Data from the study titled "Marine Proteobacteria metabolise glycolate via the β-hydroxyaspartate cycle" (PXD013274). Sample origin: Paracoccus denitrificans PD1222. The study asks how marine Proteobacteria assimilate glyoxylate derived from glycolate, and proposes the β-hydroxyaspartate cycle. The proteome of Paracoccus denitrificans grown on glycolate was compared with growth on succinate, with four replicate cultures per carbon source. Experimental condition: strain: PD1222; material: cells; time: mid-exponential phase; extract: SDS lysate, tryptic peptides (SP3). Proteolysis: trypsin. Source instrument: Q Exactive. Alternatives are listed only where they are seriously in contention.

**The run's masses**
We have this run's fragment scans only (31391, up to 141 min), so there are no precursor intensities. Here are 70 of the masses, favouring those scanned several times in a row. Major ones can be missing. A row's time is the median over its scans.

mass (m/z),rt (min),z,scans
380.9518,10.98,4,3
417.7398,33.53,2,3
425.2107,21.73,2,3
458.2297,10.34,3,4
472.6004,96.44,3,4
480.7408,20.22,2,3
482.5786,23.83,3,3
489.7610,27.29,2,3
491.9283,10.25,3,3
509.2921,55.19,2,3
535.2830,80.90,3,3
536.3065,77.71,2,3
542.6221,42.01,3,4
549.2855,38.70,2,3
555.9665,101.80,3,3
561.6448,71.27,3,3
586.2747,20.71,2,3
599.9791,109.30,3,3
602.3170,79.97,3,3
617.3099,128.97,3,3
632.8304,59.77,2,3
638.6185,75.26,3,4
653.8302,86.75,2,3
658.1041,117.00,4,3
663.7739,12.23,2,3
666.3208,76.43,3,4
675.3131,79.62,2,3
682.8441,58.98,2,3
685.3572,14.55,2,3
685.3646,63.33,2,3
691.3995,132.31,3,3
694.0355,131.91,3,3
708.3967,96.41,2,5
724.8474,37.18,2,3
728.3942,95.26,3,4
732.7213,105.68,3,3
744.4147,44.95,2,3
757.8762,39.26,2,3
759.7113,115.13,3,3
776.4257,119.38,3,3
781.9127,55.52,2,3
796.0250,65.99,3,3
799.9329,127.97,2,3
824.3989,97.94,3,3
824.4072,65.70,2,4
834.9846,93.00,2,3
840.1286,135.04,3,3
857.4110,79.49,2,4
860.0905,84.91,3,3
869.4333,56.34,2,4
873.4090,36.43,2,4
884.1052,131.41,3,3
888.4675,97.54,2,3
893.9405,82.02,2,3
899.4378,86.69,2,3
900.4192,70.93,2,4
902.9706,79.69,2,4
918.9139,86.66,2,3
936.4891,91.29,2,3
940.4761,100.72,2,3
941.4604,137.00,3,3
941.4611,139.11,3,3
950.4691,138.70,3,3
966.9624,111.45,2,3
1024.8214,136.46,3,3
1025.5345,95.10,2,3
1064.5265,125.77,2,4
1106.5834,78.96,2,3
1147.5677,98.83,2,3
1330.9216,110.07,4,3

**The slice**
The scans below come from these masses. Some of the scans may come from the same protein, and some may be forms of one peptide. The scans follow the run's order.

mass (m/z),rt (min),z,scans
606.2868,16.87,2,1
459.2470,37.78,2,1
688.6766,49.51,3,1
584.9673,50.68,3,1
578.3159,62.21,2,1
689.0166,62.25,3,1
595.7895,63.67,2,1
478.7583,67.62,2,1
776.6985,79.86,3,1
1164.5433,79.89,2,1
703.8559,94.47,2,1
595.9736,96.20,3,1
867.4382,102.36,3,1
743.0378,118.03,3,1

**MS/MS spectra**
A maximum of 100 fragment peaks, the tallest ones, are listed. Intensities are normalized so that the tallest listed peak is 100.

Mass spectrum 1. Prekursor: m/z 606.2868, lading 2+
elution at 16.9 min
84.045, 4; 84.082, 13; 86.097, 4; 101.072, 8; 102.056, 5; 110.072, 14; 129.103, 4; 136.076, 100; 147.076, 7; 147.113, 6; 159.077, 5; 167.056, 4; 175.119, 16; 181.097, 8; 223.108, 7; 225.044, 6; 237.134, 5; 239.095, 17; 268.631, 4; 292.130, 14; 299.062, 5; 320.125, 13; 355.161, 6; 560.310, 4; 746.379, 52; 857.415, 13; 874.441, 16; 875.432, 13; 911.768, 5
Peptide: SSYQGENSALR
Probability correct: 0.90
Not ruled out: none found
Fragment annotation: 175.12 [y1], 560.31 [y5], 746.38 [y7], 874.44 [y8], 857.42 [y8-NH3], 320.13 [b3-H2O], 147.08 [a2], 159.08 [internal-SA], 292.13 [internal-YQ], 84.05 [imm. E-H2O], 86.10 [imm. L/I], 101.07 [imm. Q], 102.06 [imm. E], 136.08 [imm. Y]

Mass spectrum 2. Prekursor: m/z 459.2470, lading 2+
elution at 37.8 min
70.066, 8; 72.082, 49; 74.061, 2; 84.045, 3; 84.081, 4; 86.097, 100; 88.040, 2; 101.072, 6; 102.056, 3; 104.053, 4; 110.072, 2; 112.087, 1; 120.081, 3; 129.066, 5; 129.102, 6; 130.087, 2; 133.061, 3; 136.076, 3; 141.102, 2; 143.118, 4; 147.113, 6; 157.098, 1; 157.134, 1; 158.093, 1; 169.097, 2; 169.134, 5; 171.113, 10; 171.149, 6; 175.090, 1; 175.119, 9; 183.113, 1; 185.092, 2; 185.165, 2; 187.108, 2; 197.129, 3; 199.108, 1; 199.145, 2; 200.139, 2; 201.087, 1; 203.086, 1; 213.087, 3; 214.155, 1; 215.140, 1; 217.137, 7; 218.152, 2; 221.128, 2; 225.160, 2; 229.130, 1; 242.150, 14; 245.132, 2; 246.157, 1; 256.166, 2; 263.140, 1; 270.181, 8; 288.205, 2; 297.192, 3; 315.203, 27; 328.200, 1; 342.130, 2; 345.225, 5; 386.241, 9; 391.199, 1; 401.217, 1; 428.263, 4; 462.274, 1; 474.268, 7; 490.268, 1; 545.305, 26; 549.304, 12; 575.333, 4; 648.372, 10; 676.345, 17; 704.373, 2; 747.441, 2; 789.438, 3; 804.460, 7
Peptide: GALMAEVAR
Probability correct: 0.99
Not ruled out: none found
Fragment annotation: 175.12 [y1], 246.16 [y2], 345.23 [y3], 474.27 [y4], 545.31 [y5], 676.35 [y6], 129.07 [b2], 242.15 [b3], 158.09 [y1-NH3], 229.13 [y2-NH3], 328.20 [y3-NH3], 101.07 [a2], 214.16 [a3], 175.09 [internal-MA-CO], 201.09 [internal-AE], 203.09 [internal-MA], 217.14 [internal-LM-CO], 245.13 [internal-LM], 72.08 [imm. V], 84.05 [imm. E-H2O], 86.10 [imm. L/I], 102.06 [imm. E], 104.05 [imm. M], 112.09 [imm. R-NH3]
Likely also present: LGVVYAPAK (2+), giving 147.11 [y1], 171.11 [b2], 218.15 [y2], 270.18 [b3], 315.20 [y3], 386.24 [y4], 549.30 [y5], 648.37 [y6], 747.44 [y7], 804.46 [y8]

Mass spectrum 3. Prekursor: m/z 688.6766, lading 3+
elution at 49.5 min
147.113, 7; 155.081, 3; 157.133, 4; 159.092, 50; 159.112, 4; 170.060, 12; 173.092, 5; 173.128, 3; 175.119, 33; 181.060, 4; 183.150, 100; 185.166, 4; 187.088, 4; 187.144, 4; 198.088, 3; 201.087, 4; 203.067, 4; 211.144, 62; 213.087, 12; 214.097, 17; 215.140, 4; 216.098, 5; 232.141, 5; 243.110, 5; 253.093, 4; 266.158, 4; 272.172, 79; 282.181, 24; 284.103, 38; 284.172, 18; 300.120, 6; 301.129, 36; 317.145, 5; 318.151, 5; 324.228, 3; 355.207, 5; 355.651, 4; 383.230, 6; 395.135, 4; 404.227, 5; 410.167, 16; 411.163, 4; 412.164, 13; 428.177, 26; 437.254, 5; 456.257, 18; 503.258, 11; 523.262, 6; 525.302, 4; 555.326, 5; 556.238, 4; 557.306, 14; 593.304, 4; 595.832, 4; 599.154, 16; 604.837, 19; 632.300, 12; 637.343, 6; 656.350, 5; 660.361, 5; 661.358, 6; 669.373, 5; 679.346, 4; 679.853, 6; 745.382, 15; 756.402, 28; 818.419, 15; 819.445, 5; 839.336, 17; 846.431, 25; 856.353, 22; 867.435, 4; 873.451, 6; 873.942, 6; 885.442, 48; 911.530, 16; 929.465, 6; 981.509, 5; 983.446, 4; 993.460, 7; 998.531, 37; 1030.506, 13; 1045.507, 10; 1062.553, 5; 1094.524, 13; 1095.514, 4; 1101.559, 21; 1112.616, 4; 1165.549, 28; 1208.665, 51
Peptide: WNQPDSQPLIESNVTAHK
Probability correct: 0.99
Not ruled out: none found
Fragment annotation: 147.11 [y1], 284.17 [y2], 355.21 [y3], 456.26 [y4], 555.33 [y5], 669.37 [y6], 756.40 [y7], 885.44 [y8], 998.53 [y9], 1208.67 [y11], 604.84 [y11++], 818.42 [y15++], 301.13 [b2], 856.35 [b7], 867.44 [y8-H2O], 981.51 [y9-NH3], 595.83 [y11-H2O++], 660.36 [y12-NH3++], 873.45 [y16-H2O++], 873.94 [y16-NH3++], 284.10 [b2-NH3], 412.16 [b3-NH3], 839.34 [b7-NH3], 300.12 [internal-PDS], 324.23 [internal-PLI], 428.18 [internal-QPDS], 159.09 [imm. W]

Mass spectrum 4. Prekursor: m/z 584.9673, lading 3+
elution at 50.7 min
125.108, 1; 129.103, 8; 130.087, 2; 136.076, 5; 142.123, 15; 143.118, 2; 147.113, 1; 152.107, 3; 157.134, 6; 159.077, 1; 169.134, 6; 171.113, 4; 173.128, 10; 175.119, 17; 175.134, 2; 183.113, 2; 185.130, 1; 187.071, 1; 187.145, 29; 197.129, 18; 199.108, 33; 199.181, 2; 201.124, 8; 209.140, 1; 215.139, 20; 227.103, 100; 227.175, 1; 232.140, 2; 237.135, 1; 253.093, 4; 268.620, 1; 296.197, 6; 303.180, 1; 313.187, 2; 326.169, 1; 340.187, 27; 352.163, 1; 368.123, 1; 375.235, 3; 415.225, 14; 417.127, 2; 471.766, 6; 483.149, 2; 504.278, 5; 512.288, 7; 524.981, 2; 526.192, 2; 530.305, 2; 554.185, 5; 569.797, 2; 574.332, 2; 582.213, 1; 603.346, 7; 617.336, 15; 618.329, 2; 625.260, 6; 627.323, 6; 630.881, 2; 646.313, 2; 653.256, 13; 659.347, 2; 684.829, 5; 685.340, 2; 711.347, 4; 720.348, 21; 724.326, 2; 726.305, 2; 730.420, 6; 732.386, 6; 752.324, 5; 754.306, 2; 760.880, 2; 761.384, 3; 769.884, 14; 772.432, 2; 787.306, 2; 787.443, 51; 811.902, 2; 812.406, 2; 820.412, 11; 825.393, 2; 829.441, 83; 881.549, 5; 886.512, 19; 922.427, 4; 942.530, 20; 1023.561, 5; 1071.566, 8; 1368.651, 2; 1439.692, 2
Peptide: ITVADDDHVGLSNLQR
Probability correct: 0.99
Not ruled out: none found
Fragment annotation: 175.12 [y1], 303.18 [y2], 530.31 [y4], 617.34 [y5], 730.42 [y6], 787.44 [y7], 886.51 [y8], 1023.56 [y9], 512.29 [y9++], 569.80 [y10++], 627.32 [y11++], 1368.65 [y12], 684.83 [y12++], 1439.69 [y13], 720.35 [y13++], 769.88 [y14++], 820.41 [y15++], 215.14 [b2], 711.35 [y13-H2O++], 760.88 [y14-H2O++], 811.90 [y15-NH3++], 197.13 [b2-H2O], 296.20 [b3-H2O], 187.15 [a2], 352.16 [internal-DHV], 368.12 [internal-DDH], 417.13 [internal-ADDD], 483.15 [internal-DDDH], 761.38 [y14-H2O++ isotope], 812.41 [y15-NH3++ isotope]
Likely also present: PELPEVETVR (2+), giving 227.10 [b2], 340.19 [b3], 375.24 [y3], 504.28 [y4], 603.35 [y5], 732.39 [y6], 829.44 [y7], 942.53 [y8], 1071.57 [y9]

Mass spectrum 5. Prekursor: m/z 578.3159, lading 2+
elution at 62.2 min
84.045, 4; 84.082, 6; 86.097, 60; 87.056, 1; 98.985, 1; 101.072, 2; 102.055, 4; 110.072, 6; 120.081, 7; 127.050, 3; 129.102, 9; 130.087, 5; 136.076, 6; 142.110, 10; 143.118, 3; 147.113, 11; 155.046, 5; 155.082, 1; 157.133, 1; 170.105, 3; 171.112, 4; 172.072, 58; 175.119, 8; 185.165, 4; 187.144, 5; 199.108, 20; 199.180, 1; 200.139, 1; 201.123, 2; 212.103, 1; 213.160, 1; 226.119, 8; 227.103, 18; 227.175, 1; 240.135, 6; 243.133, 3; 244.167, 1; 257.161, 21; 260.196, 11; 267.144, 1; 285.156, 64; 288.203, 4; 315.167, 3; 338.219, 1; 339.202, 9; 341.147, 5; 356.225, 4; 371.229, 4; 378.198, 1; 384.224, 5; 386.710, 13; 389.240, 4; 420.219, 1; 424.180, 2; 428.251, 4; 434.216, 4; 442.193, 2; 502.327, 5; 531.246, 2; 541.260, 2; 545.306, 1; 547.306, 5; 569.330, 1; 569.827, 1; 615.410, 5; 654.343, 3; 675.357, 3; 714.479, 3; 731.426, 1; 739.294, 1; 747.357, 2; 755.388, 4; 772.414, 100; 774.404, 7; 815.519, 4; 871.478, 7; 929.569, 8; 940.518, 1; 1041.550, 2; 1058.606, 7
Peptide: GNLVPQLMQR
Probability correct: 0.90
Not ruled out: none found
Fragment annotation: 175.12 [y1], 434.22 [y3], 547.31 [y4], 675.36 [y5], 772.41 [y6], 386.71 [y6++], 871.48 [y7], 172.07 [b2], 285.16 [b3], 384.22 [b4], 755.39 [y6-NH3], 378.20 [y6-NH3++], 155.05 [b2-NH3], 267.14 [b3-H2O], 257.16 [a3], 185.17 [internal-LV-CO], 213.16 [internal-LV], 226.12 [internal-PQ], 339.20 [internal-PQL], 84.05 [imm. Q-NH3], 86.10 [imm. L/I], 87.06 [imm. N], 101.07 [imm. Q]

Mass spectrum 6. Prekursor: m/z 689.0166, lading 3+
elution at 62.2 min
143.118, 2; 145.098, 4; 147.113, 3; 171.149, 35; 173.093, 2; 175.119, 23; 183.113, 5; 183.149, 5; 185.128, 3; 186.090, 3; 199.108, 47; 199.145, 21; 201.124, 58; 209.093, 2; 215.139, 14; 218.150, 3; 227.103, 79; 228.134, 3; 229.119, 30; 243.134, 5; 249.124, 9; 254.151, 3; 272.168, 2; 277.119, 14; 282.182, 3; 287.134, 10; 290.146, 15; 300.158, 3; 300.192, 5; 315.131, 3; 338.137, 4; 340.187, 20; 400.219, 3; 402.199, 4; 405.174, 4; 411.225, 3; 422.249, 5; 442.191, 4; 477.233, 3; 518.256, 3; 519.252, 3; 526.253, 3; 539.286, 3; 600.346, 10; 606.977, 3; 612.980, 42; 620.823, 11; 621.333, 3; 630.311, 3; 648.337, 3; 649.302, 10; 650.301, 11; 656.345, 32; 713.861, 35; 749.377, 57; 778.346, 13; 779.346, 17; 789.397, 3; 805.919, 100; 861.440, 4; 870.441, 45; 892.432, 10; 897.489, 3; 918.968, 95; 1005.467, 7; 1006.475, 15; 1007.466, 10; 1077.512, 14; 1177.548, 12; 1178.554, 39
Peptide: VEPELADAYYASRPLQSR
Probability correct: 0.99
Not ruled out: none found
Fragment annotation: 175.12 [y1], 600.35 [y5], 620.82 [y10++], 656.35 [y11++], 713.86 [y12++], 749.38 [y13++], 805.92 [y14++], 870.44 [y15++], 918.97 [y16++], 612.98 [y16+++], 229.12 [b2], 897.49 [y8-NH3], 861.44 [y15-H2O++], 201.12 [a2], 185.13 [internal-LA], 199.11 [internal-EP-CO], 209.09 [internal-EP-H2O], 215.14 [internal-EL-CO], 227.10 [internal-EP], 243.13 [internal-EL], 300.16 [internal-LAD], 340.19 [internal-PEL], 411.23 [internal-PELA], 526.25 [internal-PELAD]
Likely also present: VVTANLEMIDDR (2+), giving 199.15 [b2], 290.15 [y2], 300.19 [b3], 405.17 [y3], 518.26 [y4], 649.30 [y5], 778.35 [y6], 1005.47 [y8], 1177.55 [y10]

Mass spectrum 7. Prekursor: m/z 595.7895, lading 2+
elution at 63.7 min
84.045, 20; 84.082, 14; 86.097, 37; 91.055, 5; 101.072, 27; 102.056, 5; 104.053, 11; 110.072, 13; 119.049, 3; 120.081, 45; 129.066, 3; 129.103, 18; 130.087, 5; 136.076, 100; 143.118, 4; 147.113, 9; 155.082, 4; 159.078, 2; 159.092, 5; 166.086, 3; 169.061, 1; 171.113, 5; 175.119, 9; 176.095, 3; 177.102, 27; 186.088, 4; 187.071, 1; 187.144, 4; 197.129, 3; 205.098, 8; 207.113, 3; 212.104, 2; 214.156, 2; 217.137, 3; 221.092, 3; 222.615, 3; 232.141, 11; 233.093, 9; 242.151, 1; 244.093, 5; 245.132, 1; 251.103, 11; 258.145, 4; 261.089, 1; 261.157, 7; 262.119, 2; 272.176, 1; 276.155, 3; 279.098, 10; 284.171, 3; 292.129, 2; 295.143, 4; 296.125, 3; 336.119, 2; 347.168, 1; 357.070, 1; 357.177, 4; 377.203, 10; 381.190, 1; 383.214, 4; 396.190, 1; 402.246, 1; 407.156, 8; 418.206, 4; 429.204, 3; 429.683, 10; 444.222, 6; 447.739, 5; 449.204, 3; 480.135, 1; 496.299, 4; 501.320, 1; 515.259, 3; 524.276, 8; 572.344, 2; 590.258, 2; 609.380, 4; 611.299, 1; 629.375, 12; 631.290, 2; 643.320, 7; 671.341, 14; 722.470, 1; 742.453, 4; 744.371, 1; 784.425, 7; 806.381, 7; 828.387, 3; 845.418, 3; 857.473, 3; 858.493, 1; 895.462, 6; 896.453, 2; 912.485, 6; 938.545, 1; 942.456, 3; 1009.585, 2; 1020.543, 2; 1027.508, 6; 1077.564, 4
Peptide: YDQIFFTEK
Probability correct: 0.99
Not ruled out: none found
Fragment annotation: 147.11 [y1], 276.16 [y2], 377.20 [y3], 524.28 [y4], 671.34 [y5], 784.43 [y6], 912.49 [y7], 1027.51 [y8], 279.10 [b2], 407.16 [b3], 129.10 [y1-H2O], 130.09 [y1-NH3], 258.15 [y2-H2O], 895.46 [y7-NH3], 447.74 [y7-H2O++], 261.09 [b2-H2O], 251.10 [a2], 214.16 [internal-QI-CO], 242.15 [internal-QI], 244.09 [internal-DQ], 295.14 [internal-FF], 357.18 [internal-DQI], 396.19 [internal-FFT], 84.05 [imm. E-H2O], 84.08 [imm. K-NH3], 86.10 [imm. L/I], 101.07 [imm. Q], 102.06 [imm. E], 120.08 [imm. F], 136.08 [imm. Y]
Likely also present: MEDEITYVYGAAPDGR (3+), giving 175.12 [y1], 232.14 [y2], 347.17 [y3], 444.22 [y4], 515.26 [y5], 643.32 [y7], 806.38 [y8]

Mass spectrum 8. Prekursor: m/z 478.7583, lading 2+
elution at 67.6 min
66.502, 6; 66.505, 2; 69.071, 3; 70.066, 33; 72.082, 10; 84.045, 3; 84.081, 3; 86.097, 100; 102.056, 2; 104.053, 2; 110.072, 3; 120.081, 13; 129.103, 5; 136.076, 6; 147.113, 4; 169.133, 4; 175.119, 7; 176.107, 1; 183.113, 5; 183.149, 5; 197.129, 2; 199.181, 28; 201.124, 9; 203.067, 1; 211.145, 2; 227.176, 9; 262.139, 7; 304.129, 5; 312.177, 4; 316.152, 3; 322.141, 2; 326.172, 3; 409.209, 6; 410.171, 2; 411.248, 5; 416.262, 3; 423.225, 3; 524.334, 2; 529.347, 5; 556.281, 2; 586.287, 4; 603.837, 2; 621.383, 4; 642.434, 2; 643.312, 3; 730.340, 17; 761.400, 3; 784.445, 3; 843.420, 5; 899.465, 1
Peptide: ILSSFFDK
Probability correct: 0.98
Not ruled out: none found
Fragment annotation: 147.11 [y1], 262.14 [y2], 409.21 [y3], 556.28 [y4], 643.31 [y5], 730.34 [y6], 843.42 [y7], 227.18 [b2], 129.10 [y1-H2O], 199.18 [a2], 183.11 [internal-LS-H2O], 201.12 [internal-LS], 304.13 [internal-SSF-H2O], 322.14 [internal-SSF], 410.17 [internal-FFD], 84.08 [imm. K-NH3], 86.10 [imm. L/I], 120.08 [imm. F]
Likely also present: EVPPLDYPLVHR (3+), giving 175.12 [y1], 312.18 [y2], 326.17 [b3], 411.25 [y3], 423.23 [b4], 524.33 [y4], 621.38 [y5], 784.45 [y6]

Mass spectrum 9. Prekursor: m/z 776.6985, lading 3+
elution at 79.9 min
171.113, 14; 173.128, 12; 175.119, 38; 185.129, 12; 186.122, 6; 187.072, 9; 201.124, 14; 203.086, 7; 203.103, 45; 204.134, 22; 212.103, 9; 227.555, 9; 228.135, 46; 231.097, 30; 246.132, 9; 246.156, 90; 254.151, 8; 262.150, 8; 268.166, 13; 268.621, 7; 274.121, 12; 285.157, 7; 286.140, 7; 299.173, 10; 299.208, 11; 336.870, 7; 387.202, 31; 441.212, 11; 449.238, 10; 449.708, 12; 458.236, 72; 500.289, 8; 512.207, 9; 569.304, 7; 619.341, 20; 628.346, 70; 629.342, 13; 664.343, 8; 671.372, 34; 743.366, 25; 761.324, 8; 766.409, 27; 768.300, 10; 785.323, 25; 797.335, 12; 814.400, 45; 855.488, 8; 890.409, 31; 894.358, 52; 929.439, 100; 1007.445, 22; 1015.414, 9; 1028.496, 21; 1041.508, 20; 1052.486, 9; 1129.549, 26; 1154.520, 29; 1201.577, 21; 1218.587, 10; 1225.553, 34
Peptide: TEPNDANAMALATVDADGLPDAR
Probability correct: 0.99
Not ruled out: none found
Fragment annotation: 175.12 [y1], 246.16 [y2], 458.24 [y4], 628.35 [y6], 743.37 [y7], 814.40 [y8], 929.44 [y9], 1028.50 [y10], 1129.55 [y11], 231.10 [b2], 1015.41 [b10], 441.21 [y4-NH3], 203.10 [a2], 171.11 [internal-GL], 173.13 [internal-TV-CO], 185.13 [internal-AL], 187.07 [internal-DA], 201.12 [internal-TV], 203.09 [internal-AM], 212.10 [internal-PN], 268.17 [internal-GLP], 274.12 [internal-AMA], 286.14 [internal-VDA], 512.21 [internal-PNDAN]

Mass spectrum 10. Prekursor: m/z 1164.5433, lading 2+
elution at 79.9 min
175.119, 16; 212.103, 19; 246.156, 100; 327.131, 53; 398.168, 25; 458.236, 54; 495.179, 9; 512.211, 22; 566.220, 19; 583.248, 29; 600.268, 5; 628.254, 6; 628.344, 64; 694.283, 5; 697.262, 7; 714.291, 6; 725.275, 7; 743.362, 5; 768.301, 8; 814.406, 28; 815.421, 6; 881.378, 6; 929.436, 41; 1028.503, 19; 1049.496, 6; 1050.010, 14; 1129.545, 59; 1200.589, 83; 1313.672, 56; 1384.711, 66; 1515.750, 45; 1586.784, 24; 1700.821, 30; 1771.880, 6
Same neutral mass as scan 9, at another charge and at about the same time. The peaks in common include scan 9's y2, y4, y6, y7, y8, y9, y10 and y11.
Peptide: TEPNDANAMALATVDADGLPDAR
Probability correct: 0.99
Not ruled out: none found
Fragment annotation: 175.12 [y1], 246.16 [y2], 458.24 [y4], 628.34 [y6], 743.36 [y7], 814.41 [y8], 929.44 [y9], 1028.50 [y10], 1129.55 [y11], 1200.59 [y12], 1313.67 [y13], 1384.71 [y14], 1515.75 [y15], 1586.78 [y16], 1700.82 [y17], 1771.88 [y18], 1049.50 [y21++], 628.25 [b6], 725.28 [b7-NH3], 600.27 [a6], 212.10 [internal-PN], 327.13 [internal-PND], 398.17 [internal-PNDA], 512.21 [internal-PNDAN], 583.25 [internal-PNDANA]

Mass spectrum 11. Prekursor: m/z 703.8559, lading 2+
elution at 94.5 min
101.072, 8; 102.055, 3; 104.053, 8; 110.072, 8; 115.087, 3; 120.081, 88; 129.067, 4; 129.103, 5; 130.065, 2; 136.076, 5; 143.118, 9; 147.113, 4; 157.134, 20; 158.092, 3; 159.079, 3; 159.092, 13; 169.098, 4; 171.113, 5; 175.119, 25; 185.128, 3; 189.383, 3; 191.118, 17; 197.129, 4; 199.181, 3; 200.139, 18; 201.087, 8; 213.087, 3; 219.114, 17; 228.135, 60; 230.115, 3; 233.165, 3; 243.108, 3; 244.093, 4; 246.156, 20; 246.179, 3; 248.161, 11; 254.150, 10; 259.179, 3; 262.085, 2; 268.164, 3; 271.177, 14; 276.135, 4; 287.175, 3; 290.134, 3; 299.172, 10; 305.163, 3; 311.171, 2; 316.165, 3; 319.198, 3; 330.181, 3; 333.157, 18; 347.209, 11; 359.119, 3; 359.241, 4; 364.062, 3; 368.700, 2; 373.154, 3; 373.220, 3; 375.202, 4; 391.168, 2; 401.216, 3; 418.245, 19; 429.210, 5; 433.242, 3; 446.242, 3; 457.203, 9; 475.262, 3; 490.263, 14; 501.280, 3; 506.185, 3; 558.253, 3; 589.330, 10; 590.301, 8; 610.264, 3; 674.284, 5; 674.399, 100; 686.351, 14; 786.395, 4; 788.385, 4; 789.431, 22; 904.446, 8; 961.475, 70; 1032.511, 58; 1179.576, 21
Peptide: GGIFAGDDPFAIAR
Probability correct: 0.99
Not ruled out: none found
Fragment annotation: 175.12 [y1], 246.16 [y2], 359.24 [y3], 674.40 [y6], 789.43 [y7], 904.45 [y8], 961.48 [y9], 1032.51 [y10], 1179.58 [y11], 590.30 [y11++], 228.14 [b3], 375.20 [b4], 446.24 [b5], 158.09 [y1-NH3], 200.14 [a3], 347.21 [a4], 418.25 [a5], 101.07 [internal-AG-CO], 129.07 [internal-AG], 143.12 [internal-GI-CO], 157.13 [internal-AI-CO], 171.11 [internal-GI], 185.13 [internal-AI], 191.12 [internal-FA-CO], 213.09 [internal-DP], 219.11 [internal-FA], 244.09 [internal-AGD], 276.14 [internal-FAG], 316.17 [internal-PFA], 359.12 [internal-AGDD], 120.08 [imm. F]

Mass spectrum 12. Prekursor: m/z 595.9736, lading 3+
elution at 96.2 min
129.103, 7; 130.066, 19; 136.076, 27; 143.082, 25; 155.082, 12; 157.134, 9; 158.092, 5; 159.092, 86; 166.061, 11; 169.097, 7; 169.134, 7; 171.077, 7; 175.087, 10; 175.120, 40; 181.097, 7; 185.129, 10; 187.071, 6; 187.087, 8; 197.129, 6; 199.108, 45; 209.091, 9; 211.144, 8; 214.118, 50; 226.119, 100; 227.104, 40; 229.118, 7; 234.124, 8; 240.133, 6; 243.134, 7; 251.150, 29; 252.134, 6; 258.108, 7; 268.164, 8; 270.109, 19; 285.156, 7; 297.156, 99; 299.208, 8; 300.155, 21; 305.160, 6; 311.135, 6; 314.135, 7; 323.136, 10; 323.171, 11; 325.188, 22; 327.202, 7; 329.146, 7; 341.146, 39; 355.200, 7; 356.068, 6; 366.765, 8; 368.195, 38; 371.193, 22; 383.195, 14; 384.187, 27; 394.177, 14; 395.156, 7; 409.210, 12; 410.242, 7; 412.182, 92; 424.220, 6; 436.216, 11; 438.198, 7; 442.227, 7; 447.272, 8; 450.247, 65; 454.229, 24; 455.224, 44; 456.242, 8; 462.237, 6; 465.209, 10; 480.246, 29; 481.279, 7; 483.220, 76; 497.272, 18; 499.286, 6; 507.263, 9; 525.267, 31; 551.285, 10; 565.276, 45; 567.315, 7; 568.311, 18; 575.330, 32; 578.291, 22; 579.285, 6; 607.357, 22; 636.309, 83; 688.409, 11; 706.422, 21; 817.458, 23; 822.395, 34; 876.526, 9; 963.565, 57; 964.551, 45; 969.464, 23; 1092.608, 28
Peptide: IHPVQIEFWADGAFR
Probability correct: 0.99
Not ruled out: none found
Fragment annotation: 175.12 [y1], 450.25 [y4], 565.28 [y5], 636.31 [y6], 822.40 [y7], 969.46 [y8], 480.25 [y12+++], 251.15 [b2], 447.27 [b4], 575.33 [b5], 688.41 [b6], 817.46 [b7], 158.09 [y1-NH3], 305.16 [y2-NH3], 325.19 [internal-PVQ], 371.19 [internal-QIE], 567.32 [internal-PVQIE], 159.09 [imm. W]

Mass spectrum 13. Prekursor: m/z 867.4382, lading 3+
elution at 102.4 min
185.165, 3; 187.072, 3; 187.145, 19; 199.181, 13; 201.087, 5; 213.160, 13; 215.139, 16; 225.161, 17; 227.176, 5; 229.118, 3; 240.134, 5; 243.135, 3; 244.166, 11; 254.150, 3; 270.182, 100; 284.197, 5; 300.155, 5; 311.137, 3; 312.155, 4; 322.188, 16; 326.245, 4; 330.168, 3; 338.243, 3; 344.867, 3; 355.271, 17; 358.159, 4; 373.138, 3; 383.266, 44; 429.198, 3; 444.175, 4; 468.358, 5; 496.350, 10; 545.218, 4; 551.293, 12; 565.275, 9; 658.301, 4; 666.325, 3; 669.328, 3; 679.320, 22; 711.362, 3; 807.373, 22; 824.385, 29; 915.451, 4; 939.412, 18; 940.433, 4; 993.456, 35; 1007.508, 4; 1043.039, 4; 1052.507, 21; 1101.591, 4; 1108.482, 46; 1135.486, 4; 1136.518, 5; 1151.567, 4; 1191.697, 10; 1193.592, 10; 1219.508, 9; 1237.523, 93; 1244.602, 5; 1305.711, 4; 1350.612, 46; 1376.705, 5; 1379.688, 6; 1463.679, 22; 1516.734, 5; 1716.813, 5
Peptide: ITDADAALIAEHDLVLDGTDSFAAR
Probability correct: 0.90
Not ruled out: none found
Fragment annotation: 551.29 [y5], 666.33 [y6], 824.39 [y8], 939.41 [y9], 1052.51 [y10], 1151.57 [y11], 1379.69 [y13], 1516.73 [y14], 1716.81 [y16], 915.45 [y17++], 1007.51 [y19++], 1043.04 [y20++], 1193.59 [y23++], 215.14 [b2], 330.17 [b3], 658.30 [b7], 807.37 [y8-NH3], 312.16 [b3-H2O], 187.15 [a2], 326.25 [internal-LVL]

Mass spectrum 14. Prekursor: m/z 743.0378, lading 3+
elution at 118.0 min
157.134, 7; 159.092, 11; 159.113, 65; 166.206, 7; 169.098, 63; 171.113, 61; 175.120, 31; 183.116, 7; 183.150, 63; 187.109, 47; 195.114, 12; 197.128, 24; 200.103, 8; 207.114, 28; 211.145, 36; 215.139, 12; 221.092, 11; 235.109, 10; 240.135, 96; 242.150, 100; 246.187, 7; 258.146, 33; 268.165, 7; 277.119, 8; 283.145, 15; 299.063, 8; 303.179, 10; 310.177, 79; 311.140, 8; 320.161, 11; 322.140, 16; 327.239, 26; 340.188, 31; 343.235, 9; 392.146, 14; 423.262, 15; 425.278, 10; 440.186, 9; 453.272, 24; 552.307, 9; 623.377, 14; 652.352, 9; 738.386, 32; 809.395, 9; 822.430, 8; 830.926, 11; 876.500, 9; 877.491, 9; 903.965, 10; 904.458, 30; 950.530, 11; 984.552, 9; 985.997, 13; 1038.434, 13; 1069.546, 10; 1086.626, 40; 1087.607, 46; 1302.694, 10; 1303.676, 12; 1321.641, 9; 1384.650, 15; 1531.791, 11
Peptide: VSAYFEDLSQHLVWEIYK
Probability correct: 0.99
Not ruled out: none found
Fragment annotation: 310.18 [y2], 423.26 [y3], 552.31 [y4], 738.39 [y5], 950.53 [y7], 1087.61 [y8], 1302.69 [y10], 903.97 [y14++], 187.11 [b2], 258.15 [b3], 169.10 [b2-H2O], 240.14 [b3-H2O], 159.11 [a2], 322.14 [internal-SAY], 392.15 [internal-FED], 440.19 [internal-YFE], 159.09 [imm. W]

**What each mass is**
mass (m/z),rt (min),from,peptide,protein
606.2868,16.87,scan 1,SSYQGENSALR,pdxH
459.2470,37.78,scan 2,GALMAEVAR,pdxH
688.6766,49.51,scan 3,WNQPDSQPLIESNVTAHK,Sulfotransferase family protein (A1B361)
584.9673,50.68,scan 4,ITVADDDHVGLSNLQR,Molybdopterin-synthase adenylyltransferase (A1B3E4)
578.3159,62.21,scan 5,GNLVPQLMQR,Sulfotransferase family protein (A1B361)
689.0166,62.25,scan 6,VEPELADAYYASRPLQSR,pdxH
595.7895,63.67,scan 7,YDQIFFTEK,Sulfotransferase family protein (A1B361)
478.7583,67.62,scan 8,ILSSFFDK,Sulfotransferase family protein (A1B361)
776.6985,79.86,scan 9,TEPNDANAMALATVDADGLPDAR,pdxH
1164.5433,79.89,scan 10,TEPNDANAMALATVDADGLPDAR,pdxH
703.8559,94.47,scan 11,GGIFAGDDPFAIAR,pdxH
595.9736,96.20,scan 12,IHPVQIEFWADGAFR,pdxH
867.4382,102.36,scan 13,ITDADAALIAEHDLVLDGTDSFAAR,Molybdopterin-synthase adenylyltransferase (A1B3E4)
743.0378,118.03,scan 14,VSAYFEDLSQHLVWEIYK,Sulfotransferase family protein (A1B361)

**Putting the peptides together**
- Scans 1, 2, 6, 9, 10, 11 and 12: 6 peptides of Pyridoxine/pyridoxamine 5'-phosphate oxidase (pdxH, A1B0C6). These scans cover residues 5-18, 27-49, 107-124, 140-148, 168-182 and 192-202 of its 220 residues.
- Scans 3, 5, 7, 8 and 14: 5 peptides of Sulfotransferase family protein (Pden_1858, A1B361). These scans cover residues 54-71, 85-92, 105-114, 174-182 and 222-239 of its 272 residues.
- Scans 4 and 13: 2 peptides of Molybdopterin-synthase adenylyltransferase (Pden_1945, A1B3E4). These scans cover residues 152-167 and 204-228 of its 350 residues.